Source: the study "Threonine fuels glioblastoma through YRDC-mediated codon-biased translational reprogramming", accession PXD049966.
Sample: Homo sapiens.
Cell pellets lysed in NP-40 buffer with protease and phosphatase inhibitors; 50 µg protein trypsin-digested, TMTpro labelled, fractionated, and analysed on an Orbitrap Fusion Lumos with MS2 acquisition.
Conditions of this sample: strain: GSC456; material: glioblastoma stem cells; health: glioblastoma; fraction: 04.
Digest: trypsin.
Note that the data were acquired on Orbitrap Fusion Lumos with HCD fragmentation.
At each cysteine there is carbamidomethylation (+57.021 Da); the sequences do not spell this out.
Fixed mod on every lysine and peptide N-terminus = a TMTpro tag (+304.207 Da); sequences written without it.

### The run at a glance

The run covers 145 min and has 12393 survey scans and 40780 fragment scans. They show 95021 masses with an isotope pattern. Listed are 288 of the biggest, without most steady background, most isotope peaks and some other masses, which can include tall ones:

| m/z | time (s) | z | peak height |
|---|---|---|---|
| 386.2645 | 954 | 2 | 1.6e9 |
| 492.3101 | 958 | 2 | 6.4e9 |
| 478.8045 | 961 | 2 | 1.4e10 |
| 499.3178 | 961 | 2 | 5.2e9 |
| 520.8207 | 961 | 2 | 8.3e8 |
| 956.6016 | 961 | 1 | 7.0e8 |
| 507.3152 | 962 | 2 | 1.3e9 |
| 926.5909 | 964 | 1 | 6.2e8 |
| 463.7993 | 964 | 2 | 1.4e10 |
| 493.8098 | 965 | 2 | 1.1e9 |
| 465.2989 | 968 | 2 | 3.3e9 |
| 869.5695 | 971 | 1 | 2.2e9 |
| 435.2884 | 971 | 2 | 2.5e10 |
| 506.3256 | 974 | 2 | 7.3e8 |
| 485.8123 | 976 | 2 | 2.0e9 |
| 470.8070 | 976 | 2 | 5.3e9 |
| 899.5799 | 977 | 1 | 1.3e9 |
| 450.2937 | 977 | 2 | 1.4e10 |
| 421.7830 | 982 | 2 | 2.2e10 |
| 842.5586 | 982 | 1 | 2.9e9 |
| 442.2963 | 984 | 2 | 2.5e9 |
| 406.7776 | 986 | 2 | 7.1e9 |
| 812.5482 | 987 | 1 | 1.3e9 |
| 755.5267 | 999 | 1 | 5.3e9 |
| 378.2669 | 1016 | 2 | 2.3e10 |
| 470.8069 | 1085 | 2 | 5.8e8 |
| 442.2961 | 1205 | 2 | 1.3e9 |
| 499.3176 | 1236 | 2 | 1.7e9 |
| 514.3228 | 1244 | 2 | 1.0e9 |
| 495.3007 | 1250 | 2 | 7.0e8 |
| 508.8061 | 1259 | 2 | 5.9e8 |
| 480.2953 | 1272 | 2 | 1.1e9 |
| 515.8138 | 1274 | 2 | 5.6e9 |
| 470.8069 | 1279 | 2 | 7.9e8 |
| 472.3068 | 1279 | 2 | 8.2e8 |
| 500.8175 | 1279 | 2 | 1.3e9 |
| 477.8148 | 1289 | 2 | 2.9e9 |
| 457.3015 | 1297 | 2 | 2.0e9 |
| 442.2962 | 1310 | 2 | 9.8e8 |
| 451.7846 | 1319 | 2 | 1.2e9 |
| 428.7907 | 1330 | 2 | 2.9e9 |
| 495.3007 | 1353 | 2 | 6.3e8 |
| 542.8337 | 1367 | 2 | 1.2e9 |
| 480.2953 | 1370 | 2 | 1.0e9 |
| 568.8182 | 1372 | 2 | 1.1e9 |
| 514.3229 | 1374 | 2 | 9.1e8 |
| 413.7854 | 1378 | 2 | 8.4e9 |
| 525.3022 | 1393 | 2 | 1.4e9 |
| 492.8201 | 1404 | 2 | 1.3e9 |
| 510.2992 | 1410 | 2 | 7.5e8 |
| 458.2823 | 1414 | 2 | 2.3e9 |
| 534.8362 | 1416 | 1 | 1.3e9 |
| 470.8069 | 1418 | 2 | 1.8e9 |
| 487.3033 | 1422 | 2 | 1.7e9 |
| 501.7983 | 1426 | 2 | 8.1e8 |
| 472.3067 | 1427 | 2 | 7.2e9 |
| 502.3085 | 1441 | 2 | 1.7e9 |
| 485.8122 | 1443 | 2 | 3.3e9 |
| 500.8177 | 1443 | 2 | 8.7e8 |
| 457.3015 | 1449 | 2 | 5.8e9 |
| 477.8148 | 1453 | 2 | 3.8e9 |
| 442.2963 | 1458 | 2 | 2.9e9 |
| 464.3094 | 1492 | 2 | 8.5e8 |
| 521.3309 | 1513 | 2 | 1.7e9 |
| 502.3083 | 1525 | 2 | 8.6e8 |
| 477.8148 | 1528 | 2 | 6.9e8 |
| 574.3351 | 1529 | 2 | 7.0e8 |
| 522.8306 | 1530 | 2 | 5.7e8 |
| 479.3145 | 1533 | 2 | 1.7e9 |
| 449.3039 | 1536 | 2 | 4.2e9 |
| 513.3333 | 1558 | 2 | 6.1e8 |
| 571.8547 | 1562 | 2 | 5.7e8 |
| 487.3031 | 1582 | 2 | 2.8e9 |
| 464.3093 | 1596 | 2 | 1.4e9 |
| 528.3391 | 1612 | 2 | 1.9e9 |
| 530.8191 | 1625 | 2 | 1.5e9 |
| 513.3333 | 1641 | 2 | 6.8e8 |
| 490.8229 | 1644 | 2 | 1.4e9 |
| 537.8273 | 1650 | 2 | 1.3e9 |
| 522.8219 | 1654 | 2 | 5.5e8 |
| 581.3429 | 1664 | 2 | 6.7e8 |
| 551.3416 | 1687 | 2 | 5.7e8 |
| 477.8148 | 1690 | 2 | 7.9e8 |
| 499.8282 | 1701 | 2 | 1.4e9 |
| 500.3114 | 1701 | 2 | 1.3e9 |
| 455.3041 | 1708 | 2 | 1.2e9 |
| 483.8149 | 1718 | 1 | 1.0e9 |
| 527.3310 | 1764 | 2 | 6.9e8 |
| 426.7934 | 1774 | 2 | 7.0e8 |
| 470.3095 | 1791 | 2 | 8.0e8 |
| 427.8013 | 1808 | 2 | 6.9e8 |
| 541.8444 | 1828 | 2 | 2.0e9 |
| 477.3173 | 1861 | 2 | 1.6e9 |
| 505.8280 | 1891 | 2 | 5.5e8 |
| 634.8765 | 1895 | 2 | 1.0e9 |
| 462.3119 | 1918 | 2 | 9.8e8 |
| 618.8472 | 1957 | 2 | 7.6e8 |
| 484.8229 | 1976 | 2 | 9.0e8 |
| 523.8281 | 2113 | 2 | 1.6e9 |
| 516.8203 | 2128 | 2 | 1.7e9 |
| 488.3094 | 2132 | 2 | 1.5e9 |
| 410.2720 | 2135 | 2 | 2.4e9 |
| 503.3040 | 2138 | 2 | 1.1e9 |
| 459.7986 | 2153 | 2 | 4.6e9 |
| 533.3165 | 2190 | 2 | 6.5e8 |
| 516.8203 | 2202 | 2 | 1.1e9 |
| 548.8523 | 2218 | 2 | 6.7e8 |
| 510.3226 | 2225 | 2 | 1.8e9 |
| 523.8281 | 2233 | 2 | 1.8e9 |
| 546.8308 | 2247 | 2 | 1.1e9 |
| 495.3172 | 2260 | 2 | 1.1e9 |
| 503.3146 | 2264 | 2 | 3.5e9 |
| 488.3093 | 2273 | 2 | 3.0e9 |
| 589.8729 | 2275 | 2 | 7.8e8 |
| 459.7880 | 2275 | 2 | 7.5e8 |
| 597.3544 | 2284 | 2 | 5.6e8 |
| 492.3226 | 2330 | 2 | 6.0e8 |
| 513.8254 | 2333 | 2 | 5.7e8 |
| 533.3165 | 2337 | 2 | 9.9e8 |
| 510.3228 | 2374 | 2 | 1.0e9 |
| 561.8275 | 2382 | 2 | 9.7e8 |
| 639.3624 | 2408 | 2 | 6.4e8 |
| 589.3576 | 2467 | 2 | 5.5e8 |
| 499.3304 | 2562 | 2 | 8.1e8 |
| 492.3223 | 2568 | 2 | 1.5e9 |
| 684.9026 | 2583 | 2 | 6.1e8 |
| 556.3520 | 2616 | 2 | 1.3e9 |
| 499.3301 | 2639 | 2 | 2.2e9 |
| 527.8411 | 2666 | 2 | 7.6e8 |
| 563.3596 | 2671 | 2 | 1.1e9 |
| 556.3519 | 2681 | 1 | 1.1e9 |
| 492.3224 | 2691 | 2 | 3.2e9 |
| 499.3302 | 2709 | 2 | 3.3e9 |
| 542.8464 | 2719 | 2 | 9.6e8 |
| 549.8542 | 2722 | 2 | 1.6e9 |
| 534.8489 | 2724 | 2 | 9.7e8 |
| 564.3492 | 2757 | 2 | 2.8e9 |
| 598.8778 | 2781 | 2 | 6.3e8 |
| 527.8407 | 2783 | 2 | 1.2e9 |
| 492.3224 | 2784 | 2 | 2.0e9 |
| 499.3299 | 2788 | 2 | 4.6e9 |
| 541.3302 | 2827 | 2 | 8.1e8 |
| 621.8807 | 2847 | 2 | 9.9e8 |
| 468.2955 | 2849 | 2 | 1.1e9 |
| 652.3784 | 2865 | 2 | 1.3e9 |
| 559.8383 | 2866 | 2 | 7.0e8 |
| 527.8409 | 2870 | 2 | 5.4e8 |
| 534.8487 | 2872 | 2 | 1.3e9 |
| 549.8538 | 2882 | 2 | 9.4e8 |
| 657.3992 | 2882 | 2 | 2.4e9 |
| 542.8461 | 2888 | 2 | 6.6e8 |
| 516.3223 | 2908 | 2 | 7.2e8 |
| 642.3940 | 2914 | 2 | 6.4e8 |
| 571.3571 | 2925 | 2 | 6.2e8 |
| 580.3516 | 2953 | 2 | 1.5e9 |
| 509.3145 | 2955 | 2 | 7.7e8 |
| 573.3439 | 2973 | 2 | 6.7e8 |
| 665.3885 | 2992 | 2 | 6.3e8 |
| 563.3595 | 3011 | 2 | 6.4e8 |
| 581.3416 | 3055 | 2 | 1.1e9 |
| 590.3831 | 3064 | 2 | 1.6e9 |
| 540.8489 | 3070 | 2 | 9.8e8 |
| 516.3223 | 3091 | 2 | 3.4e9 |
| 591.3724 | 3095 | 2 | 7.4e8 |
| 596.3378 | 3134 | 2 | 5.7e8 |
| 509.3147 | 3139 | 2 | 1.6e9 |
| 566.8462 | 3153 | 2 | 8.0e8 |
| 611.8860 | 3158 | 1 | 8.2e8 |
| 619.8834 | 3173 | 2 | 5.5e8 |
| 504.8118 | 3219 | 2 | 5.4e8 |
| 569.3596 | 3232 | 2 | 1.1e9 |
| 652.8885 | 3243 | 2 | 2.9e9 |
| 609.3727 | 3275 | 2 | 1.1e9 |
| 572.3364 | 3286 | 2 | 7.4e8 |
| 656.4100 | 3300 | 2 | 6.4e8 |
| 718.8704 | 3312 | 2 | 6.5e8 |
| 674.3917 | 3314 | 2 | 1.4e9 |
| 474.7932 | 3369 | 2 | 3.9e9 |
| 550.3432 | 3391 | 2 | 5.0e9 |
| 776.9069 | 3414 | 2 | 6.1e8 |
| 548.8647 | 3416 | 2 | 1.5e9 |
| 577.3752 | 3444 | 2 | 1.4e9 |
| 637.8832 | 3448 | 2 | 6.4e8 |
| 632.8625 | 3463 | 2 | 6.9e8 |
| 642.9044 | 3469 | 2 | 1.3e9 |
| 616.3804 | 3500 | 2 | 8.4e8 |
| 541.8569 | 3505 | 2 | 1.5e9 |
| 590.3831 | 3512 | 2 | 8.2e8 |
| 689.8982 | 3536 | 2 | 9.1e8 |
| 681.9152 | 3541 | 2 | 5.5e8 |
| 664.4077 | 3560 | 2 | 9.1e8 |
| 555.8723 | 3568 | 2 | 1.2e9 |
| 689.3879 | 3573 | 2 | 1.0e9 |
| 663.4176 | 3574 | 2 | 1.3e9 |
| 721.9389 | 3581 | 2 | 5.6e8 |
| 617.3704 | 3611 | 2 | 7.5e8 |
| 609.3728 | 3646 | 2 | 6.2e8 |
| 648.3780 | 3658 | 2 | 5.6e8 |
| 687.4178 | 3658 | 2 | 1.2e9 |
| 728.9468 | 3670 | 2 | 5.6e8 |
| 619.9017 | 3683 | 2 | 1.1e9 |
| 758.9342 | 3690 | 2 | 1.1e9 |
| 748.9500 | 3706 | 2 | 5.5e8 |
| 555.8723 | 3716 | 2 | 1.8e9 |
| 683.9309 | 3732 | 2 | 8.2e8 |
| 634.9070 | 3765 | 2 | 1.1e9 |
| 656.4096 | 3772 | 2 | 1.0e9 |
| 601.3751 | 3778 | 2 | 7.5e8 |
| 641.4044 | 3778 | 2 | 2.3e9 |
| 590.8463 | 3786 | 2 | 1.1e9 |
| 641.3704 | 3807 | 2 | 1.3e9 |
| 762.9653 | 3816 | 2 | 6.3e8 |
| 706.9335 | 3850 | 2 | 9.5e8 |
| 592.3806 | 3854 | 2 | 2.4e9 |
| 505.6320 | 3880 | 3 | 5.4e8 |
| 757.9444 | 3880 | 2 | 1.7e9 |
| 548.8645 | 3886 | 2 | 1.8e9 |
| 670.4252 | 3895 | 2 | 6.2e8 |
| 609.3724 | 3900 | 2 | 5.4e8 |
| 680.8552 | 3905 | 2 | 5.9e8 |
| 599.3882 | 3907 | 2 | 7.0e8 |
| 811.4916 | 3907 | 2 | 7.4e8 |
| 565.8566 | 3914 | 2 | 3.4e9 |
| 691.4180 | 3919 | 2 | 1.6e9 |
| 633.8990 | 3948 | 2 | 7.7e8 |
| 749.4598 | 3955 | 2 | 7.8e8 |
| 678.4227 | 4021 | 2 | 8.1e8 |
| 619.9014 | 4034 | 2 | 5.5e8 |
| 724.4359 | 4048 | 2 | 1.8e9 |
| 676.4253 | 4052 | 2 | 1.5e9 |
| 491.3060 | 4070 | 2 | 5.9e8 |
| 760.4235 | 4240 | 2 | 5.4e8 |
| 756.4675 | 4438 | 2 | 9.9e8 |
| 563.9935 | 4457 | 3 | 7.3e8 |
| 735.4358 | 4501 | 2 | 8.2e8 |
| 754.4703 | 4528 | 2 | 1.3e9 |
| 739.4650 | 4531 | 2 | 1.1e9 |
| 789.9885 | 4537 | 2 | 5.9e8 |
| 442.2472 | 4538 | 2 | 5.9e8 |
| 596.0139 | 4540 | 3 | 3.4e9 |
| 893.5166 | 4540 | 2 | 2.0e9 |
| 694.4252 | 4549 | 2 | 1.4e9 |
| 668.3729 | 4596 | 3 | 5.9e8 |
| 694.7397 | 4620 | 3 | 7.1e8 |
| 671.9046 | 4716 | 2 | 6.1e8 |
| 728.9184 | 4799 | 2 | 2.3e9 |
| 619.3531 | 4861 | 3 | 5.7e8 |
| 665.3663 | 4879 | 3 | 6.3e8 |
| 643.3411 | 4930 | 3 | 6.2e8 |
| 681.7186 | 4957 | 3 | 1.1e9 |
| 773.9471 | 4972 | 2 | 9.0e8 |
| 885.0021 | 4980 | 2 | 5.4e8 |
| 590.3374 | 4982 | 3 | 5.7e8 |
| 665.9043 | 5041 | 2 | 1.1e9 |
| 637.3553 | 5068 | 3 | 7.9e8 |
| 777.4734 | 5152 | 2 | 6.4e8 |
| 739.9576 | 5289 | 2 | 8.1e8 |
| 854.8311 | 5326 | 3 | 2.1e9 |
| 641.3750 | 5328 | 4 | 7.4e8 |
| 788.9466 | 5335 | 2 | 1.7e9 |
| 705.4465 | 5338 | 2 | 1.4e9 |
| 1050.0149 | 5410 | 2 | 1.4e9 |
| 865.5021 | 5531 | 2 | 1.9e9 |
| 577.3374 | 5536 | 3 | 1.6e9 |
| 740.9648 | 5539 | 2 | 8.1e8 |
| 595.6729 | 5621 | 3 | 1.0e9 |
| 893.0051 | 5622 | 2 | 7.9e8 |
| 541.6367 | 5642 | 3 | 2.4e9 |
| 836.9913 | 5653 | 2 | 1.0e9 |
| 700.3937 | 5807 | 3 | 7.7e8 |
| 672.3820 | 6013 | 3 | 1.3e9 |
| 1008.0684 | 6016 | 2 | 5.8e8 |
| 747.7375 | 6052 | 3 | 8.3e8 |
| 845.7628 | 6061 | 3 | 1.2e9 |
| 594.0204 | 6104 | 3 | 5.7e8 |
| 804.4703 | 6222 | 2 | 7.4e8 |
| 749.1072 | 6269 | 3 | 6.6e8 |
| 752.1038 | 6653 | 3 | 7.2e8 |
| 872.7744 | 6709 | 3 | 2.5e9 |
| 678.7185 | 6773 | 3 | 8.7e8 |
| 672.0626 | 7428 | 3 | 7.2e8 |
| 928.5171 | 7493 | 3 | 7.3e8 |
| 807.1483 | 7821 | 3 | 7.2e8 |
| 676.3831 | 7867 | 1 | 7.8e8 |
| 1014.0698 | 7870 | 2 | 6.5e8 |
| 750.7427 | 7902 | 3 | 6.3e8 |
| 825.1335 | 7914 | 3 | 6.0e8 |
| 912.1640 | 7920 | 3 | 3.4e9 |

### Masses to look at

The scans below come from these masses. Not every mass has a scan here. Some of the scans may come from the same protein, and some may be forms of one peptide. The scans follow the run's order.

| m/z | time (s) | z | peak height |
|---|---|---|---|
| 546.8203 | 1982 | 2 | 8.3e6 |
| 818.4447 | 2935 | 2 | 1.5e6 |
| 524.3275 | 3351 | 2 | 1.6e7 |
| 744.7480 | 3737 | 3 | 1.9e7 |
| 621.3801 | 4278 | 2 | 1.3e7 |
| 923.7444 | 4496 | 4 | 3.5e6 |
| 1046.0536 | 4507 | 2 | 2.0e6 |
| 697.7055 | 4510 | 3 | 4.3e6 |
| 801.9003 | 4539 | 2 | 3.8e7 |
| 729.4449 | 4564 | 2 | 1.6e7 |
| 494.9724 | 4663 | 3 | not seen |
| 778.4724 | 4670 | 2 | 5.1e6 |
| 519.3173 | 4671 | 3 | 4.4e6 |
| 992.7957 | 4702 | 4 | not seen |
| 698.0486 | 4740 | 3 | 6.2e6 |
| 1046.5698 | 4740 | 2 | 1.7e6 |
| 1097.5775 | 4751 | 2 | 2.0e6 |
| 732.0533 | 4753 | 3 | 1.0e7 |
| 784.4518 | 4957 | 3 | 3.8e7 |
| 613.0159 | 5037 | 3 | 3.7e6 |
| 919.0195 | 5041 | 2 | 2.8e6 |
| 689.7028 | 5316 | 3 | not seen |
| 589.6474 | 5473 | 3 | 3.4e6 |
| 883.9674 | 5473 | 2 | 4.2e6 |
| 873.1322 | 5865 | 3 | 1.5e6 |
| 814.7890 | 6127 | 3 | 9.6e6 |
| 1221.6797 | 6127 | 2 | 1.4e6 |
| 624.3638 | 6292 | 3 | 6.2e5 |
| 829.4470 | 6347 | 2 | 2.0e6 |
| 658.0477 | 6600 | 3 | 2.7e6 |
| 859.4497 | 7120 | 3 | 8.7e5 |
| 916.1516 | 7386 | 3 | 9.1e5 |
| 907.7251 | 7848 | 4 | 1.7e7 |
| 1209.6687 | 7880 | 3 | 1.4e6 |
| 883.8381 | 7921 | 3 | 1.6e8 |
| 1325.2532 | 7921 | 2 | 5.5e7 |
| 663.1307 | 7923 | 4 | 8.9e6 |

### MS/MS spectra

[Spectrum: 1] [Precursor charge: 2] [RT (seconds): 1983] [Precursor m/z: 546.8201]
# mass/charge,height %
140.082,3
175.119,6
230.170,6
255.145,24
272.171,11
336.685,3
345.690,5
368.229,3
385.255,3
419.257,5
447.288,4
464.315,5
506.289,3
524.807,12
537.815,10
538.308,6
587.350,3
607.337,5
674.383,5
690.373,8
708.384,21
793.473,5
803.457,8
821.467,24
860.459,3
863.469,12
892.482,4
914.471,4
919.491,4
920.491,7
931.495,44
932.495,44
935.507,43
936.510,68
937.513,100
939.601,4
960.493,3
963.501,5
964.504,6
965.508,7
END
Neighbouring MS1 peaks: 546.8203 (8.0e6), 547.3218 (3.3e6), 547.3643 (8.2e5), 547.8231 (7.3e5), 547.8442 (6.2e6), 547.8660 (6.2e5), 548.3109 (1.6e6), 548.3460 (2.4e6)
Potential peptides:
  NSTTLPR (99%)
Protein: Vasodilator-stimulated phosphoprotein (VASP, P50552)
Assigned peaks: y1 = 175.119, y2-NH3 = 255.145, y2 = 272.171, y3-NH3 = 368.229, y3 = 385.255, b1 = 419.257, b2 = 506.289, p-H2O(2+) = 537.815, p-NH3(2+) = 538.308, y5 = 587.350, b3 = 607.337, y6 = 674.383, b4-H2O = 690.373, b4 = 708.384, a5 = 793.473, b5-H2O = 803.457, b5 = 821.467

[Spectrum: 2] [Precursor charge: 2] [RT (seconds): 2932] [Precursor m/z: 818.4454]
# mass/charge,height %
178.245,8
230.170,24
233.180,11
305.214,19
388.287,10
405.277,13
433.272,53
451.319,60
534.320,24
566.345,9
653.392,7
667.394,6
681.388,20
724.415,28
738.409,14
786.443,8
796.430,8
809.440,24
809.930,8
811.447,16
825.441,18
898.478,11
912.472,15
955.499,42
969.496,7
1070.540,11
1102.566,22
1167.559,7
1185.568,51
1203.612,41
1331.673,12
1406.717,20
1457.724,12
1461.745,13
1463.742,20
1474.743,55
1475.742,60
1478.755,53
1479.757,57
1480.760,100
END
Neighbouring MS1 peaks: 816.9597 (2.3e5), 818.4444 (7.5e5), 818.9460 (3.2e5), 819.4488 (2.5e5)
Potential peptides:
  QTFGSSGTDK (99%)
Protein: Fasciculation and elongation protein zeta-1 (FEZ1, Q99689)
Assigned peaks: cleaved tag = 305.214, a1 = 405.277, b1 = 433.272, y1 = 451.319, b2 = 534.320, y2 = 566.345, a3 = 653.392, y3 = 667.394, b3 = 681.388, y4 = 724.415, b4 = 738.409, p-H2O(2+) = 809.440, p-NH3(2+) = 809.930, y5 = 811.447, b5 = 825.441, y6 = 898.478, b6 = 912.472, y7 = 955.499, b7 = 969.496, b8 = 1070.540, y8 = 1102.566, b9-H2O = 1167.559, b9 = 1185.568, y9 = 1203.612

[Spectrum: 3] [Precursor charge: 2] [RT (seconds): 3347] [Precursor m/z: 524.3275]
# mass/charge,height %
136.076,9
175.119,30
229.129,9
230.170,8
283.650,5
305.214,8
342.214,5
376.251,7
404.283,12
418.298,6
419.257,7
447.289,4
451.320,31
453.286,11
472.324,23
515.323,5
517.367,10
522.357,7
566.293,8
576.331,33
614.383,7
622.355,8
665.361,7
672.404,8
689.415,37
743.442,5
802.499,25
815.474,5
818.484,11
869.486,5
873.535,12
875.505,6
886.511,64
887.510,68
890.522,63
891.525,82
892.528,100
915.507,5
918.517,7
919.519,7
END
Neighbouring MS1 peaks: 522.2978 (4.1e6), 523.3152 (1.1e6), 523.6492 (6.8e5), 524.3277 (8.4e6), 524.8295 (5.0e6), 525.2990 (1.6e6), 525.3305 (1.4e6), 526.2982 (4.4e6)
Potential peptides:
  AAEILAR (65%)
  AAELLAR (30%)
Protein: Sodium/potassium-transporting ATPase subunit alpha-1 (ATP1A1, P05023) (or a close relative)
Assigned peaks, assuming the first: y1 = 175.119, y2-NH3 = 229.129, cleaved tag = 305.214, y3-NH3 = 342.214, b1 = 376.251, b2 = 447.289, y4 = 472.324, p-H2O(2+) = 515.323, b3 = 576.331, y6 = 672.404, b4 = 689.415, b5 = 802.499, b6 = 873.535

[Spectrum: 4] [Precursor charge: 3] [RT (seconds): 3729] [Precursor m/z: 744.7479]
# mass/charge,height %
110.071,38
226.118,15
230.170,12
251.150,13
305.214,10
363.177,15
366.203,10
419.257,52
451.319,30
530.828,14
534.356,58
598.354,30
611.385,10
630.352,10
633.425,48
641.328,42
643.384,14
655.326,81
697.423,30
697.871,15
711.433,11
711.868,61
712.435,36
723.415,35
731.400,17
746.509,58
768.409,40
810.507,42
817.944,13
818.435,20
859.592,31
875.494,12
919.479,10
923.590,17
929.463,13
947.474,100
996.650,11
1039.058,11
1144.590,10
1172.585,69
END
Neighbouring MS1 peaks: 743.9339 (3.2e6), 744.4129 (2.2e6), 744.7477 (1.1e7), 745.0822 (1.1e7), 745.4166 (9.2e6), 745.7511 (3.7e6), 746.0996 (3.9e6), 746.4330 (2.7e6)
Potential peptides:
  NPNTSEPQHLLVM[+15.9949]K (99%)
Protein: Sodium/potassium-transporting ATPase subunit alpha-1 (ATP1A1, P05023)
Assigned peaks: Imm-H = 110.071, PQ internal = 226.118, HL internal = 251.150, cleaved tag = 305.214, PQH internal = 363.177, b1 = 419.257, y1 = 451.319, y6(2+) = 530.828, y2-CH4SO = 534.356, y2 = 598.354, y8-CH4SO(2+) = 611.385, b3 = 630.352, y3-CH4SO = 633.425, y8(2+) = 643.384, b9(2+) = 655.326, y3 = 697.423, b10(2+) = 711.868, p-CH4SO(3+) = 723.415, b4 = 731.400, y4-CH4SO = 746.509, b11(2+) = 768.409, y4 = 810.507, b12(2+) = 817.944, b5 = 818.435, y5-CH4SO = 859.592, a6 = 919.479, y5 = 923.590, b6-H2O = 929.463, b6 = 947.474, y6-CH4SO = 996.650, a8 = 1144.590, b8 = 1172.585

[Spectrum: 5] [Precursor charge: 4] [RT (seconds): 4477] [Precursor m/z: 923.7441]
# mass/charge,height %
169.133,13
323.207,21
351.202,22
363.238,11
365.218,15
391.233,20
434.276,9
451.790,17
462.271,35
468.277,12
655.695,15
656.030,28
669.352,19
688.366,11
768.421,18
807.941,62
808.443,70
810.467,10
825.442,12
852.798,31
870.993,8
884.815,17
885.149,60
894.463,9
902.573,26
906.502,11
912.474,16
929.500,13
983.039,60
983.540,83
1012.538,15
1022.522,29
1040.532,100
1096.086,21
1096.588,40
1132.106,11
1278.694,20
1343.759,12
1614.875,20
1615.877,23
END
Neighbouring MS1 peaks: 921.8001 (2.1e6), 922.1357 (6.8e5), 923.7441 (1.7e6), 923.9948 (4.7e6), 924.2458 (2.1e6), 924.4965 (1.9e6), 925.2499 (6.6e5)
Potential peptides:
  YGGSVGSQPPPVAPEPGPVPSSPSQEPPTKR (90%)
Protein: UBX domain-containing protein 1 (UBXN1, Q04323)
Assigned peaks: PGPV internal = 351.202, PPVA internal = 365.218, PPPV internal = 391.233, y5(2+) = 451.790, PPPVA internal = 462.271, b1 = 468.277, y16(3+) = 655.695, y16(3+) M+1 = 656.030, b4 = 669.352, b5 = 768.421, y12(2+) = 807.941, y12(2+) M+1 = 808.443, b6 = 825.442, y23(3+) = 884.815, b7-H2O = 894.463, y5 = 902.573, b7 = 912.474, y16(2+) = 983.039, y16(2+) M+1 = 983.540, a8 = 1012.538, b8-H2O = 1022.522, b8 = 1040.532, y18(2+) = 1096.086, y18(2+) M+1 = 1096.588, y9 = 1343.759, y12 = 1614.875, y12 M+1 = 1615.877

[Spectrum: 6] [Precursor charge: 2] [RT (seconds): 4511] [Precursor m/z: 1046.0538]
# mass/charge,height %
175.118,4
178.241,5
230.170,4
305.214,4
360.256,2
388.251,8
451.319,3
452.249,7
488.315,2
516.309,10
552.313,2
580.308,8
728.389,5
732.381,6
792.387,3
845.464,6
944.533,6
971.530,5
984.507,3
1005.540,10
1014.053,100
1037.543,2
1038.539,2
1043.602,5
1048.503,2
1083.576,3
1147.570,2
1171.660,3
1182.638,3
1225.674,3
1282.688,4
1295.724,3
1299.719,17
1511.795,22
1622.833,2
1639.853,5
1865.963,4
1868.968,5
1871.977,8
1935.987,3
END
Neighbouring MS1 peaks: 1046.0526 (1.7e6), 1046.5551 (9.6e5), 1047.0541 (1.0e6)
Potential peptides:
  M[+15.9949]QPDQQVVINCAIVR (99%)
Protein: Vasodilator-stimulated phosphoprotein (VASP, P50552)
Assigned peaks: y1 = 175.118, cleaved tag = 305.214, b1 = 452.249, b2-CH4SO = 516.309, a2 = 552.313, b2 = 580.308, b4-CH4SO = 728.389, y6 = 732.381, b4 = 792.387, y7 = 845.464, y8 = 944.533, b6-CH4SO = 984.507, p-CH4SO(2+) = 1014.053, p-NH3(2+) = 1037.543, y9 = 1043.602, b6 = 1048.503, b7-CH4SO = 1083.576, b7 = 1147.570, y10 = 1171.660, b8-CH4SO = 1182.638, y11-NH3 = 1282.688, b9-CH4SO = 1295.724, y11 = 1299.719, y13 = 1511.795, y14-NH3 = 1622.833, y14 = 1639.853

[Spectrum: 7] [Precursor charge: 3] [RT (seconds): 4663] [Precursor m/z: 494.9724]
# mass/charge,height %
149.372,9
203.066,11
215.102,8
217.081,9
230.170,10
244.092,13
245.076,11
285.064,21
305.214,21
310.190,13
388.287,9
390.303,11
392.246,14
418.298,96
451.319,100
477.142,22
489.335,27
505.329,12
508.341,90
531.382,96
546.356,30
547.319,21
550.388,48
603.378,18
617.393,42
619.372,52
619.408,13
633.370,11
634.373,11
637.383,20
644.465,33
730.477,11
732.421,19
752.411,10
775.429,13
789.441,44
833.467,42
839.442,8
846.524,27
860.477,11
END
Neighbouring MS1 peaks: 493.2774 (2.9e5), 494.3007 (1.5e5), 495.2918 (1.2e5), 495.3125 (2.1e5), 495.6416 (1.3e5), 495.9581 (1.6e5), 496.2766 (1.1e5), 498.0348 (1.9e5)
Potential peptides:
  IILSDEGK (99%)
Protein: Transcriptional enhancer factor TEF-3 (TEAD4, Q15561) (or a close relative)
Assigned peaks: SD internal = 203.066, DE-CO internal = 217.081, DE internal = 245.076, cleaved tag = 305.214, y3-H2O(2+) = 310.190, a1 = 390.303, b1 = 418.298, y1 = 451.319, y2 = 508.341, b2 = 531.382, y3-H2O = 619.372, y3 = 637.383, b3 = 644.465, y4 = 752.411, y5 = 839.442, b5 = 846.524

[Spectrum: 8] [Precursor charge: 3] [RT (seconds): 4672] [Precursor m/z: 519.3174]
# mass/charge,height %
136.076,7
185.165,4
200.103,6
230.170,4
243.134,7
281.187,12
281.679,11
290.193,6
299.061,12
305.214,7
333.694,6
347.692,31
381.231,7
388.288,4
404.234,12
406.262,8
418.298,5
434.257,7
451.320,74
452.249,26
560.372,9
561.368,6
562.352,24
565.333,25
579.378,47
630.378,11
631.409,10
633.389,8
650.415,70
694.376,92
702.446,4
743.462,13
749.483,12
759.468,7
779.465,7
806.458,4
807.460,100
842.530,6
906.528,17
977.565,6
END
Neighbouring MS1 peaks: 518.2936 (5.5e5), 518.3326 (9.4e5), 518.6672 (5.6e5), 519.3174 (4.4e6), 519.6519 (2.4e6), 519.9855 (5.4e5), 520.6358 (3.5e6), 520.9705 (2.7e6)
Potential peptides:
  M[+15.9949]LELVAQK (99%)
Protein: UBX domain-containing protein 1 (UBXN1, Q04323)
Assigned peaks: AQ internal = 200.103, LE internal = 243.134, y2-NH3(2+) = 281.679, y2(2+) = 290.193, cleaved tag = 305.214, y1 = 451.320, b1 = 452.249, y2-H2O = 561.368, y2-NH3 = 562.352, b2 = 565.333, y2 = 579.378, b3-CH4SO = 630.378, y3-NH3 = 633.389, y3 = 650.415, b3 = 694.376, b4-CH4SO = 743.462, y4 = 749.483, a4 = 779.465, b4 = 807.460, b5-CH4SO = 842.530, b5 = 906.528, b6 = 977.565

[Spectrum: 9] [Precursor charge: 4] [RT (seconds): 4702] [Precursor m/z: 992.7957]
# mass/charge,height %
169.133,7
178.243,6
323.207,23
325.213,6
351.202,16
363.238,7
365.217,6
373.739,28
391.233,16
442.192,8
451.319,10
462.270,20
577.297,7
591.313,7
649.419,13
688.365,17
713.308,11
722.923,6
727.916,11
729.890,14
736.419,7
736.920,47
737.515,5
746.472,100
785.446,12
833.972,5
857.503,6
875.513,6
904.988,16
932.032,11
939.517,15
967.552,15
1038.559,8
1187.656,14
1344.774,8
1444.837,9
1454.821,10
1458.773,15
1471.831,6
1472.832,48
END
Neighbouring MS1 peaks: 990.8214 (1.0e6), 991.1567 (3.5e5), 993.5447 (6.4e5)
Potential peptides:
  KYGGSVGSQPPPVAPEPGPVPSSPSQEPPTK (90%)
Protein: UBX domain-containing protein 1 (UBXN1, Q04323)
Assigned peaks: y3(2+) = 325.213, PGPV internal = 351.202, PPVA internal = 365.217, y4(2+) = 373.739, PPPV internal = 391.233, PSQE internal = 442.192, y1 = 451.319, PPPVA internal = 462.270, PEPGPV internal = 577.297, PPVAPE internal = 591.313, y3 = 649.419, b9-H2O(2+) = 727.916, y11(2+) = 729.890, b9(2+) = 736.920, b1 = 737.515, y4 = 746.472, b10(2+) = 785.446, b11(2+) = 833.972, y5-H2O = 857.503, y5 = 875.513, y15(2+) = 904.988, b13(2+) = 932.032, b14(2+) = 967.552, y8 = 1187.656, b8 = 1344.774, a9 = 1444.837, b9-H2O = 1454.821, y11 = 1458.773, b9 = 1472.832

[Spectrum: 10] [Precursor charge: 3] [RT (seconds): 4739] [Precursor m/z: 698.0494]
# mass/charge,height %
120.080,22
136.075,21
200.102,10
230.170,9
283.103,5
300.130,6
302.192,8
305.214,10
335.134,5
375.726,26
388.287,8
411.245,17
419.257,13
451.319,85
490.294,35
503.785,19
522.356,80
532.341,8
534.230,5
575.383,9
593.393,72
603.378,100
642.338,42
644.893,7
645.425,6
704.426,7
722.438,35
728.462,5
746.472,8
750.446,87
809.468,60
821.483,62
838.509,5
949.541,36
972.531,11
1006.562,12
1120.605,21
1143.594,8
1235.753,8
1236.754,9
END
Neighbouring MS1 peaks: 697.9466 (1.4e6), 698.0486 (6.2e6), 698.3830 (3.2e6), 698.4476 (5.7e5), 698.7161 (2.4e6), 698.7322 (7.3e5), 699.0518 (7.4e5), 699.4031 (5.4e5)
Potential peptides:
  NALFAQGNYSEAAK (99%)
Protein: Clathrin heavy chain 1 (CLTC, Q00610)
Assigned peaks: Imm-F = 120.080, Imm-Y = 136.075, AQ internal = 200.102, QGN internal = 300.130, cleaved tag = 305.214, GNY internal = 335.134, b1 = 419.257, y1 = 451.319, b2 = 490.294, y2 = 522.356, a3 = 575.383, y3 = 593.393, b3 = 603.378, y4-H2O = 704.426, y4 = 722.438, b4 = 750.446, y5 = 809.468, b5 = 821.483, b6 = 949.541, y6 = 972.531, b7 = 1006.562, b8 = 1120.605, y8 = 1143.594

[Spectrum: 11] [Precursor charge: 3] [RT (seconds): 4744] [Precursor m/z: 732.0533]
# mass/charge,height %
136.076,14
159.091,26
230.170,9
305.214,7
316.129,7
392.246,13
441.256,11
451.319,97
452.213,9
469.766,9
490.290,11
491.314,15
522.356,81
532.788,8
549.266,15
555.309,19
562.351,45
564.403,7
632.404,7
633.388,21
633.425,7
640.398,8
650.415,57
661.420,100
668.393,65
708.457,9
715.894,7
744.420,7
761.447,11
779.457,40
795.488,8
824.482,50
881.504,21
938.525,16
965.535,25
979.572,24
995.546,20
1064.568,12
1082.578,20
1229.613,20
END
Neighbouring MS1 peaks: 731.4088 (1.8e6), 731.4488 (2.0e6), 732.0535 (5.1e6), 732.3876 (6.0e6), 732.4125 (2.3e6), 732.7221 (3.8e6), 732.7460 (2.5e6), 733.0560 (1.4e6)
Potential peptides:
  SVAVYGGGSM[+15.9949]WEQAK (99%)
Protein: ATP-dependent RNA helicase DDX42 (DDX42, Q86XP3)
Assigned peaks: Imm-Y = 136.076, Imm-W = 159.091, cleaved tag = 305.214, WE internal = 316.129, b1 = 392.246, y1 = 451.319, b2 = 491.314, y2 = 522.356, b3 = 562.351, y3-H2O = 632.404, y3-NH3 = 633.388, a4 = 633.425, y3 = 650.415, b4 = 661.420, y4-H2O = 761.447, y4 = 779.457, b5 = 824.482, b6 = 881.504, b7 = 938.525, y5 = 965.535, b8 = 995.546, b9-H2O = 1064.568, b9 = 1082.578, b10 = 1229.613

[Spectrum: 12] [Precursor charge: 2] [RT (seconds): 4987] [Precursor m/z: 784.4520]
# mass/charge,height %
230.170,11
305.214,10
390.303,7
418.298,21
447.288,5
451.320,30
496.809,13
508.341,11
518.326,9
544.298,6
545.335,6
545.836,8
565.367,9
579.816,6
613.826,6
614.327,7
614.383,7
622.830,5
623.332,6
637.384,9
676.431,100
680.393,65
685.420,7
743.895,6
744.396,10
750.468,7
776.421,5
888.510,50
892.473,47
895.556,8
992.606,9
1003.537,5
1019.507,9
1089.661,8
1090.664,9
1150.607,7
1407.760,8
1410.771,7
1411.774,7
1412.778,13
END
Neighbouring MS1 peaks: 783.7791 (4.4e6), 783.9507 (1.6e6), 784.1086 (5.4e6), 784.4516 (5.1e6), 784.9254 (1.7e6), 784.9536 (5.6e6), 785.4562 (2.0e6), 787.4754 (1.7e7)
Potential peptides:
  LFDPDPQK (99%)
Protein: Armadillo repeat-containing protein 8 (ARMC8, Q8IUR7)
Assigned peaks: cleaved tag = 305.214, a1 = 390.303, b1 = 418.298, y1 = 451.320, b2 = 565.367, y3 = 676.431, b3 = 680.393, y5 = 888.510, b5 = 892.473, y6 = 1003.537, y7 = 1150.607

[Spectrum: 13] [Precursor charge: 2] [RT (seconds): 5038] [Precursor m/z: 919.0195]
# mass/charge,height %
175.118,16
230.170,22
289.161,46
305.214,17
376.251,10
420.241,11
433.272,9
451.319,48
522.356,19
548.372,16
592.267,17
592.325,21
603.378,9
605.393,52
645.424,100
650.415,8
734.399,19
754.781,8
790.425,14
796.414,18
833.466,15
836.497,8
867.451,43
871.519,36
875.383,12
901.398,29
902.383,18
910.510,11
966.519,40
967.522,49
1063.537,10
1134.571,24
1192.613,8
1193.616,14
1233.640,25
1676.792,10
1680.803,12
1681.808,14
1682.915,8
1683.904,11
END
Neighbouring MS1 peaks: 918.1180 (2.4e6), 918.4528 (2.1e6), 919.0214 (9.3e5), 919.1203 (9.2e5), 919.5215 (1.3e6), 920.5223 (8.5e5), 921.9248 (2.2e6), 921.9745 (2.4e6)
Potential peptides:
  TADGFAVPEPPK (99%)
Protein: ATP-dependent RNA helicase DDX42 (DDX42, Q86XP3)
Assigned peaks: cleaved tag = 305.214, y1 = 451.319, y2 = 548.372, b3 = 592.325, y3 = 645.424, b5 = 796.414, b6 = 867.451, y5 = 871.519, p-NH3(2+) = 910.510, b7 = 966.519, b7 M+1 = 967.522, b9 = 1192.613

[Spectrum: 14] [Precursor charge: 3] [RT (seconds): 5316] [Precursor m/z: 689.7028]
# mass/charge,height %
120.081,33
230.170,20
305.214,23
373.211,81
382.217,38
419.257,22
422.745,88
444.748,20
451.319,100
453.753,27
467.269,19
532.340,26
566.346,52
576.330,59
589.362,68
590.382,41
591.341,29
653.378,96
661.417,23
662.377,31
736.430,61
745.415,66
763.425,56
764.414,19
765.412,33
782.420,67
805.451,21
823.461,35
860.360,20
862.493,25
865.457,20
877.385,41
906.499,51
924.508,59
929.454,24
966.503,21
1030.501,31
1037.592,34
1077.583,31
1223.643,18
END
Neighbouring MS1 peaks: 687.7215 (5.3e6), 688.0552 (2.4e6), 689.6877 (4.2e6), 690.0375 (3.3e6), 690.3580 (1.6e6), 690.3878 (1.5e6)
Potential peptides:
  NIGFSTLTM[+15.9949]ESDK (99%)
Protein: Clathrin heavy chain 1 (CLTC, Q00610) (or a close relative)
Assigned peaks: Imm-F = 120.081, cleaved tag = 305.214, b1 = 419.257, y1 = 451.319, b2 = 532.340, y2 = 566.346, b3 = 589.362, y3 = 653.378, b4 = 736.430, y4-H2O = 764.414, y4 = 782.420, b5-H2O = 805.451, b5 = 823.461, y5-CH4SO = 865.457, b6-H2O = 906.499, b6 = 924.508, y5 = 929.454, y6-CH4SO = 966.503, y6 = 1030.501, b7 = 1037.592

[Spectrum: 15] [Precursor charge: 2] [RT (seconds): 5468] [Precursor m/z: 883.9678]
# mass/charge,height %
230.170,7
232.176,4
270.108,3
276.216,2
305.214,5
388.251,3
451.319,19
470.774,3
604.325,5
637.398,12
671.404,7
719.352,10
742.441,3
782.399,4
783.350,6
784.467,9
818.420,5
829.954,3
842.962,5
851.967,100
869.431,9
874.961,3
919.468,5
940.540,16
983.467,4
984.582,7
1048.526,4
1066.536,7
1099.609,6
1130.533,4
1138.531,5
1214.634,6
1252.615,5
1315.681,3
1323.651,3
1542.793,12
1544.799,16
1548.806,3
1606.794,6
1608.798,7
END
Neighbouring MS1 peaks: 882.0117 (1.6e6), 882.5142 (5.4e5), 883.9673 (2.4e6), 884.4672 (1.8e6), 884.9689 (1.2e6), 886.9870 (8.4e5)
Potential peptides:
  M[+15.9949]TDDVTFWK (99%)
Protein: Clathrin heavy chain 1 (CLTC, Q00610)
Assigned peaks: cleaved tag = 305.214, y1 = 451.319, b3-CH4SO = 604.325, y2 = 637.398, b4-CH4SO = 719.352, b4 = 783.350, y3 = 784.467, b5-CH4SO = 818.420, p-CH4SO(2+) = 851.967, p-H2O(2+) = 874.961, b6-CH4SO = 919.468, b6 = 983.467, y5 = 984.582, b7-CH4SO = 1066.536, y6 = 1099.609, b7 = 1130.533, y7 = 1214.634, b8-CH4SO = 1252.615, y8 = 1315.681

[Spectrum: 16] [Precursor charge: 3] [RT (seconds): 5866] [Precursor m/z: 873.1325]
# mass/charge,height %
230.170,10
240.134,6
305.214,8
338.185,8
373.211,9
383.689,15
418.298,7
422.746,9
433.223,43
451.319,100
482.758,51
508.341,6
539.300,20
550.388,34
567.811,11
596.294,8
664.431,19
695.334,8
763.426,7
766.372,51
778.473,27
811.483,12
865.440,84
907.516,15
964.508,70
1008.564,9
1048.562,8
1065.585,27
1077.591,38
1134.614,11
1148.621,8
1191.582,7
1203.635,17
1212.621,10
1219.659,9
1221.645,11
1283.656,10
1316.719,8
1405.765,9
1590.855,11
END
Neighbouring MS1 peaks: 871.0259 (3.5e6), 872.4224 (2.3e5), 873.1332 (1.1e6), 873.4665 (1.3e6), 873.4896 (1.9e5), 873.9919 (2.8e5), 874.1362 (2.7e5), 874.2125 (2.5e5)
Potential peptides:
  TECAVVLGSLAM[+15.9949]GTENNVK (99%)
Protein: Armadillo repeat-containing protein 8 (ARMC8, Q8IUR7)
Assigned peaks: cleaved tag = 305.214, y1 = 451.319, y2 = 550.388, y3 = 664.431, b3 = 695.334, b4 = 766.372, y4 = 778.473, b5 = 865.440, y5 = 907.516, b6 = 964.508, y6 = 1008.564, y7-NH3 = 1048.562, y7 = 1065.585, b7 = 1077.591, b8 = 1134.614, y8-CH4SO = 1148.621, b9-H2O = 1203.635, y8 = 1212.621, y9-CH4SO = 1219.659, b9 = 1221.645, y9 = 1283.656, b10-H2O = 1316.719, b11 = 1405.765

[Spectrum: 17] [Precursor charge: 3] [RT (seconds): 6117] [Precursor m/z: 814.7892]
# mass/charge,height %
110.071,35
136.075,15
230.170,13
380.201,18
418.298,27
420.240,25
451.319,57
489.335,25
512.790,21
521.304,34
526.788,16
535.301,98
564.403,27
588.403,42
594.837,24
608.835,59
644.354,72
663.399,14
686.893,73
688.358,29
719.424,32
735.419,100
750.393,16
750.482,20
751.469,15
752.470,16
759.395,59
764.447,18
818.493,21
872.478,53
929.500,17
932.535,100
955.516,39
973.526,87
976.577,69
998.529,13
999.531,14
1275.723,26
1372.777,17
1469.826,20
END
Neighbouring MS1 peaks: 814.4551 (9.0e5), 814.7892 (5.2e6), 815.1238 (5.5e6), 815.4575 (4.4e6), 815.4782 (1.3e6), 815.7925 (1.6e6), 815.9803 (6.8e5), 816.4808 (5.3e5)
Potential peptides:
  DGPNALTPPPTTPEWIK (99%)
Protein: Sodium/potassium-transporting ATPase subunit alpha-1 (ATP1A1, P05023)
Assigned peaks: b1 = 420.240, y1 = 451.319, y2 = 564.403, y9(2+) = 686.893, b4 = 688.358, y10(2+) = 735.419, y3 = 750.482, b5 = 759.395, b6 = 872.478, b7-H2O = 955.516, b7 = 973.526, y5 = 976.577, y8 = 1275.723, y9 = 1372.777, y10 = 1469.826

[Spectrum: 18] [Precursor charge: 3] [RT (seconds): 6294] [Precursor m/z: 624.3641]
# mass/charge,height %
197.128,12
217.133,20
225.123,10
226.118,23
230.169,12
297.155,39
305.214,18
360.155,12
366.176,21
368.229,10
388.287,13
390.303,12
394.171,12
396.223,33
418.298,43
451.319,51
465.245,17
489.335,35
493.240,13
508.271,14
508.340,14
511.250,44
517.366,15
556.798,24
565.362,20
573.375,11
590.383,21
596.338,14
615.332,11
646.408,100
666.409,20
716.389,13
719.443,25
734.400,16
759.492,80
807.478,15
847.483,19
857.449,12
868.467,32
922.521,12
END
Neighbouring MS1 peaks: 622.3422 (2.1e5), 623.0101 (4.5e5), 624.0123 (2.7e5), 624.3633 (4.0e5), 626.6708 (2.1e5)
Potential peptides:
  IVEIPFN[+0.9840]STNK (95%)
Protein: Sodium/potassium-transporting ATPase subunit alpha-1 (ATP1A1, P05023)
Assigned peaks: cleaved tag = 305.214, PFN[+0.9840] internal = 360.155, a1 = 390.303, b1 = 418.298, y1 = 451.319, y6(2+) = 508.271, b2 = 517.366, y7(2+) = 556.798, y2 = 565.362, b3 = 646.408, y3 = 666.409, b4 = 759.492, y5 = 868.467

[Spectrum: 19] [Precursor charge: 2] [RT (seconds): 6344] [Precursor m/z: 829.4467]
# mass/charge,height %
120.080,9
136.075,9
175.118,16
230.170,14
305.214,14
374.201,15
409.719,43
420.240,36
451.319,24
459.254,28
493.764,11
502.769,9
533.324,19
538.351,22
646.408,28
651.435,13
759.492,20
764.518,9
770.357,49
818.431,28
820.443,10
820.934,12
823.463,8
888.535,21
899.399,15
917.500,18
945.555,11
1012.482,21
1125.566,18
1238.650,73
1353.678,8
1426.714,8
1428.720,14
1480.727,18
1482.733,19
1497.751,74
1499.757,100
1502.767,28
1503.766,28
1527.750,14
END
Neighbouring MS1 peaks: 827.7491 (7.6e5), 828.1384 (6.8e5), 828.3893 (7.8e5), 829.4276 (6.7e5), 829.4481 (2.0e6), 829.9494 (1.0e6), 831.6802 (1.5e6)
Potential peptides:
  DLLLEGFNNYR (99%)
Protein: Myosin-10 (MYH10, P35580)
Assigned peaks: Imm-F = 120.080, Imm-Y = 136.075, y1 = 175.118, cleaved tag = 305.214, b1 = 420.240, b2 = 533.324, b3 = 646.408, b4 = 759.492, y6 = 770.357, p-H2O(2+) = 820.443, p-NH3(2+) = 820.934, b5 = 888.535, y7 = 899.399, b6 = 945.555, y8 = 1012.482, y9 = 1125.566, y10 = 1238.650

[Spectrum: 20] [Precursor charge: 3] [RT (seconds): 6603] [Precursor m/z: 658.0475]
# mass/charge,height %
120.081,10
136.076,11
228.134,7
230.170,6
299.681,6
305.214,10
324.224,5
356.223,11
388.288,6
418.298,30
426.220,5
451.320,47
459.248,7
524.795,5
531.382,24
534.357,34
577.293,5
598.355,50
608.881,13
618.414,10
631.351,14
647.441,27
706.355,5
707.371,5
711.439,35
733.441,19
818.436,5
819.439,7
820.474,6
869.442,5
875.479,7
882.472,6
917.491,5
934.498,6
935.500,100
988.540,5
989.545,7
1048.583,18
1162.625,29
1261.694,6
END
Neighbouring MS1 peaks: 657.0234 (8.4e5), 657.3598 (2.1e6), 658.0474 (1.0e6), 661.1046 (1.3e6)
Potential peptides:
  LLSDSDLNVLM[+15.9949]K (99%)
Protein: Armadillo repeat-containing protein 8 (ARMC8, Q8IUR7)
Assigned peaks: LN internal = 228.134, y2(2+) = 299.681, cleaved tag = 305.214, y3-CH4SO(2+) = 324.224, y3(2+) = 356.223, b1 = 418.298, y1 = 451.320, b2 = 531.382, y2-CH4SO = 534.357, y2 = 598.355, b3 = 618.414, y3-CH4SO = 647.441, y3 = 711.439, b4 = 733.441, b5 = 820.474, b6-H2O = 917.491, b6 = 935.500, b7 = 1048.583, b8 = 1162.625, b9 = 1261.694

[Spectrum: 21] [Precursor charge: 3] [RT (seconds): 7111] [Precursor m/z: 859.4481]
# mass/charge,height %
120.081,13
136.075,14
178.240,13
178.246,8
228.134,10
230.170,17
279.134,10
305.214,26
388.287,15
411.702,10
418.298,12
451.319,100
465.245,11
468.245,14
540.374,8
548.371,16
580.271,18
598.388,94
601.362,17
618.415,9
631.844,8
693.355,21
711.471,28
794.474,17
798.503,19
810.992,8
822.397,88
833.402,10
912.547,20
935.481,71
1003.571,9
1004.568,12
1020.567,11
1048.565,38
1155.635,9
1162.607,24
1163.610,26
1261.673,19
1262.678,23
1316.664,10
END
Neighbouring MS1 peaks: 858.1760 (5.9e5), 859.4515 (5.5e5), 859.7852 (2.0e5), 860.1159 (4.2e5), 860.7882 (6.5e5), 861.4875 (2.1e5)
Potential peptides:
  CDLELINVCNENSLFK (99%)
Protein: Clathrin heavy chain 1 (CLTC, Q00610)
Assigned peaks: Imm-F = 120.081, IN internal = 228.134, cleaved tag = 305.214, y1 = 451.319, b1 = 465.245, b2 = 580.271, y2 = 598.388, b3 = 693.355, y3 = 711.471, y4 = 798.503, b4 = 822.397, y5 = 912.547, b5 = 935.481, a6 = 1020.567, b6 = 1048.565, y7 = 1155.635, b7 = 1162.607, b7 M+1 = 1163.610, b8 = 1261.673, b8 M+1 = 1262.678

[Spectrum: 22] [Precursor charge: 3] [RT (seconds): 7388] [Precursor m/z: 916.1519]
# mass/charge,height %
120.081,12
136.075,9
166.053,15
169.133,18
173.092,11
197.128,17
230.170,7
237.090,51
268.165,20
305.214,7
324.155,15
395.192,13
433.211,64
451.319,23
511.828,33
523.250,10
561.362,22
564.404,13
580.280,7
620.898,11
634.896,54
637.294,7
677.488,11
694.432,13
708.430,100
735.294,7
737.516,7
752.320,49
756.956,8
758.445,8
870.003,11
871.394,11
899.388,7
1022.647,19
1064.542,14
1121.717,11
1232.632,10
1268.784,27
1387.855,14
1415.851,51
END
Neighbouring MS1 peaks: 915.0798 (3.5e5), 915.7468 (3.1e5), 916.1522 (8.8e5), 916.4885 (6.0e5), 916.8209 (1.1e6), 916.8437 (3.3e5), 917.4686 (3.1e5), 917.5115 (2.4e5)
Potential peptides:
  KAVDVFFPPEAQNDFPVAM[+15.9949] (99%)
Protein: Clathrin heavy chain 1 (CLTC, Q00610) (or a close relative)
Assigned peaks: Imm-F = 120.081, y1 = 166.053, PV-CO internal = 169.133, y2-CH4SO = 173.092, PV internal = 197.128, y2 = 237.090, PVA internal = 268.165, cleaved tag = 305.214, PPE internal = 324.155, PPEA internal = 395.192, y4 = 433.211, b4(2+) = 511.828, PPEAQ internal = 523.250, b5(2+) = 561.362, y5 = 580.280, b6(2+) = 634.896, PPEAQN internal = 637.294, b7(2+) = 708.430, b1 = 737.516, b8(2+) = 756.956, b10(2+) = 870.003, b4 = 1022.647, b5 = 1121.717, b6 = 1268.784, a7 = 1387.855, b7 = 1415.851

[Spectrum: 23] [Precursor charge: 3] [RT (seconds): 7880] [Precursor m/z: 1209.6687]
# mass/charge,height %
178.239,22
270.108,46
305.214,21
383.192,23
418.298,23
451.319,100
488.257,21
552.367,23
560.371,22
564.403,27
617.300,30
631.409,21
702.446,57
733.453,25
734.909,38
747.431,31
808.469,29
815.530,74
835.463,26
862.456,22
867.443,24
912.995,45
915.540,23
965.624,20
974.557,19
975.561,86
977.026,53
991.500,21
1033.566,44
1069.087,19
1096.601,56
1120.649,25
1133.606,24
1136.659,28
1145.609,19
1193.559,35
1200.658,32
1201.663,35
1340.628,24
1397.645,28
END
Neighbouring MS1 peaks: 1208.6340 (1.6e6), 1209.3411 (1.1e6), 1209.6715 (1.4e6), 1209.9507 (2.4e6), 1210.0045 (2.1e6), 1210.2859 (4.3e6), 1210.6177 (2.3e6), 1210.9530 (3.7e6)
Potential peptides:
  KLDGETTDLQDQIAELQAQIDELK (90%)
Protein: Myosin-10 (MYH10, P35580)
Assigned peaks: cleaved tag = 305.214, y1 = 451.319, y2 = 564.403, b8(2+) = 734.909, y4 = 808.469, b11(2+) = 912.995, b3 = 965.624, b12(2+) = 977.026, b13(2+) = 1033.566, b14(2+) = 1069.087, y7 = 1120.649, b15(2+) = 1133.606

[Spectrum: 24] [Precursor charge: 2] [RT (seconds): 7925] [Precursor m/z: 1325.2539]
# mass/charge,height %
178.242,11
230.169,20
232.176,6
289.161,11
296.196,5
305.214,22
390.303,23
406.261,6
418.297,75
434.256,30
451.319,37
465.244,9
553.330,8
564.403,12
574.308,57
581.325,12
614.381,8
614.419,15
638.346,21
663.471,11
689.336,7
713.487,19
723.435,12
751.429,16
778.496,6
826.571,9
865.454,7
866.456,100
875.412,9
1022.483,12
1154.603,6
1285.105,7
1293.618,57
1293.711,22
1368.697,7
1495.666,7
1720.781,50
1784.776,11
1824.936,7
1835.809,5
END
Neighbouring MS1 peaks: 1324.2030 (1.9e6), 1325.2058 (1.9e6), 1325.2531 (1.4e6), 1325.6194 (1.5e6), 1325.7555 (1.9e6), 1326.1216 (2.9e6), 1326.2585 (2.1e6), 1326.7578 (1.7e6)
Potential peptides:
  LPVVIGGLLDVDCSEDVIK (99%)
Protein: Clathrin heavy chain 1 (CLTC, Q00610)
Assigned peaks: PVV internal = 296.196, cleaved tag = 305.214, a1 = 390.303, b1 = 418.297, y1 = 451.319, y2 = 564.403, b3 = 614.419, y3 = 663.471, b4 = 713.487, y4 = 778.496, b5 = 826.571, y7 = 1154.603, y9 = 1368.697

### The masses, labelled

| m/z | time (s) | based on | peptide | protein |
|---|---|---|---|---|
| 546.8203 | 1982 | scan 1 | NSTTLPR | VASP |
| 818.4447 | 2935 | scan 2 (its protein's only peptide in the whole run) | QTFGSSGTDK | FEZ1 (rests on one peptide) |
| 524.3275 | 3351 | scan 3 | AAEILAR (I or L uncertain) | ATP1A1 (or a close relative) |
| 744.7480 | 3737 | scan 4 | NPNTSEPQHLLVM[+15.9949]K | ATP1A1 |
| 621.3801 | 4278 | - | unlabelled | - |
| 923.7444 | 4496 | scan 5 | YGGSVGSQPPPVAPEPGPVPSSPSQEPPTKR | UBXN1 |
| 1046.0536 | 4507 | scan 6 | M[+15.9949]QPDQQVVINCAIVR | VASP |
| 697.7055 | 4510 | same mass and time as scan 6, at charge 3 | M[+15.9949]QPDQQVVINCAIVR | VASP |
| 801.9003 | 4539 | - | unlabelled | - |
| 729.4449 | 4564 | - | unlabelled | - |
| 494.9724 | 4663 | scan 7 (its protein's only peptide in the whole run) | IILSDEGK | TEAD4 (or a close relative) (rests on one peptide) |
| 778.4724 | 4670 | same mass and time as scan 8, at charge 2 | M[+15.9949]LELVAQK | UBXN1 |
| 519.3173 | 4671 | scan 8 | M[+15.9949]LELVAQK | UBXN1 |
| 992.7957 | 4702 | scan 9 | KYGGSVGSQPPPVAPEPGPVPSSPSQEPPTK | UBXN1 |
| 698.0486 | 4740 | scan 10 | NALFAQGNYSEAAK | CLTC |
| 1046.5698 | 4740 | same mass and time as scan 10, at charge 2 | NALFAQGNYSEAAK | CLTC |
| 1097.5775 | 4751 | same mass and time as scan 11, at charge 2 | SVAVYGGGSM[+15.9949]WEQAK | DDX42 |
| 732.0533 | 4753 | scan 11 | SVAVYGGGSM[+15.9949]WEQAK | DDX42 |
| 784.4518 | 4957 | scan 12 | LFDPDPQK | ARMC8 |
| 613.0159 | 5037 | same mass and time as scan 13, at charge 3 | TADGFAVPEPPK | DDX42 |
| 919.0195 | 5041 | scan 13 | TADGFAVPEPPK | DDX42 |
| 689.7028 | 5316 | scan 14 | NIGFSTLTM[+15.9949]ESDK | CLTC (or a close relative) |
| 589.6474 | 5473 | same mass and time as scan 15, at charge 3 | M[+15.9949]TDDVTFWK | CLTC |
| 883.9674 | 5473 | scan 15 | M[+15.9949]TDDVTFWK | CLTC |
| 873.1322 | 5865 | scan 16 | TECAVVLGSLAM[+15.9949]GTENNVK | ARMC8 |
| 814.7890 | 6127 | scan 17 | DGPNALTPPPTTPEWIK | ATP1A1 |
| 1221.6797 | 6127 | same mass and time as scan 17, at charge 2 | DGPNALTPPPTTPEWIK | ATP1A1 |
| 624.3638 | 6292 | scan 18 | IVEIPFN[+0.9840]STNK | ATP1A1 |
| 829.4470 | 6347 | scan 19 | DLLLEGFNNYR | MYH10 |
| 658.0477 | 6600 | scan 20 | LLSDSDLNVLM[+15.9949]K | ARMC8 |
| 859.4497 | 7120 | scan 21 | CDLELINVCNENSLFK | CLTC |
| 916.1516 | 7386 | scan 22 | KAVDVFFPPEAQNDFPVAM[+15.9949] | CLTC (or a close relative) |
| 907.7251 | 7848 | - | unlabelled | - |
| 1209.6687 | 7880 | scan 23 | KLDGETTDLQDQIAELQAQIDELK | MYH10 |
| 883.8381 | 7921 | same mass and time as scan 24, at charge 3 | LPVVIGGLLDVDCSEDVIK | CLTC |
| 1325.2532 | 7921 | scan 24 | LPVVIGGLLDVDCSEDVIK | CLTC |
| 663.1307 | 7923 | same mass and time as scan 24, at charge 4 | LPVVIGGLLDVDCSEDVIK | CLTC |

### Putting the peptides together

- Scans 1 and 6: 2 peptides of Vasodilator-stimulated phosphoprotein (VASP, P50552). These scans cover residues 54-68 and 313-319 of its 380 residues.
- Scans 3, 4, 17 and 18: 4 peptides of Sodium/potassium-transporting ATPase subunit alpha-1 (ATP1A1, P05023). These scans cover residues 68-91, 477-487 and 495-508 of its 1023 residues. 1 of the peptides could also come from a close relative.
- Scans 5, 8 and 9: 3 peptides of UBX domain-containing protein 1 (UBXN1, Q04323). These scans cover residues 98-105 and 178-209 of its 297 residues.
- Scans 10, 14, 15, 21, 22 and 24: 6 peptides of Clathrin heavy chain 1 (CLTC, Q00610). These scans cover residues 24-36, 104-112, 246-264, 369-382, 812-830 and 926-941 of its 1675 residues. 2 of the peptides could also come from a close relative.
- Scans 11 and 13: 2 peptides of ATP-dependent RNA helicase DDX42 (DDX42, Q86XP3). These scans cover residues 357-371 and 919-930 of its 938 residues.
- Scans 12, 16 and 20: 3 peptides of Armadillo repeat-containing protein 8 (ARMC8, Q8IUR7). These scans cover residues 28-35, 81-99 and 519-530 of its 673 residues.
- Scans 19 and 23: 2 peptides of Myosin-10 (MYH10, P35580). These scans cover residues 298-308 and 1059-1082 of its 1976 residues.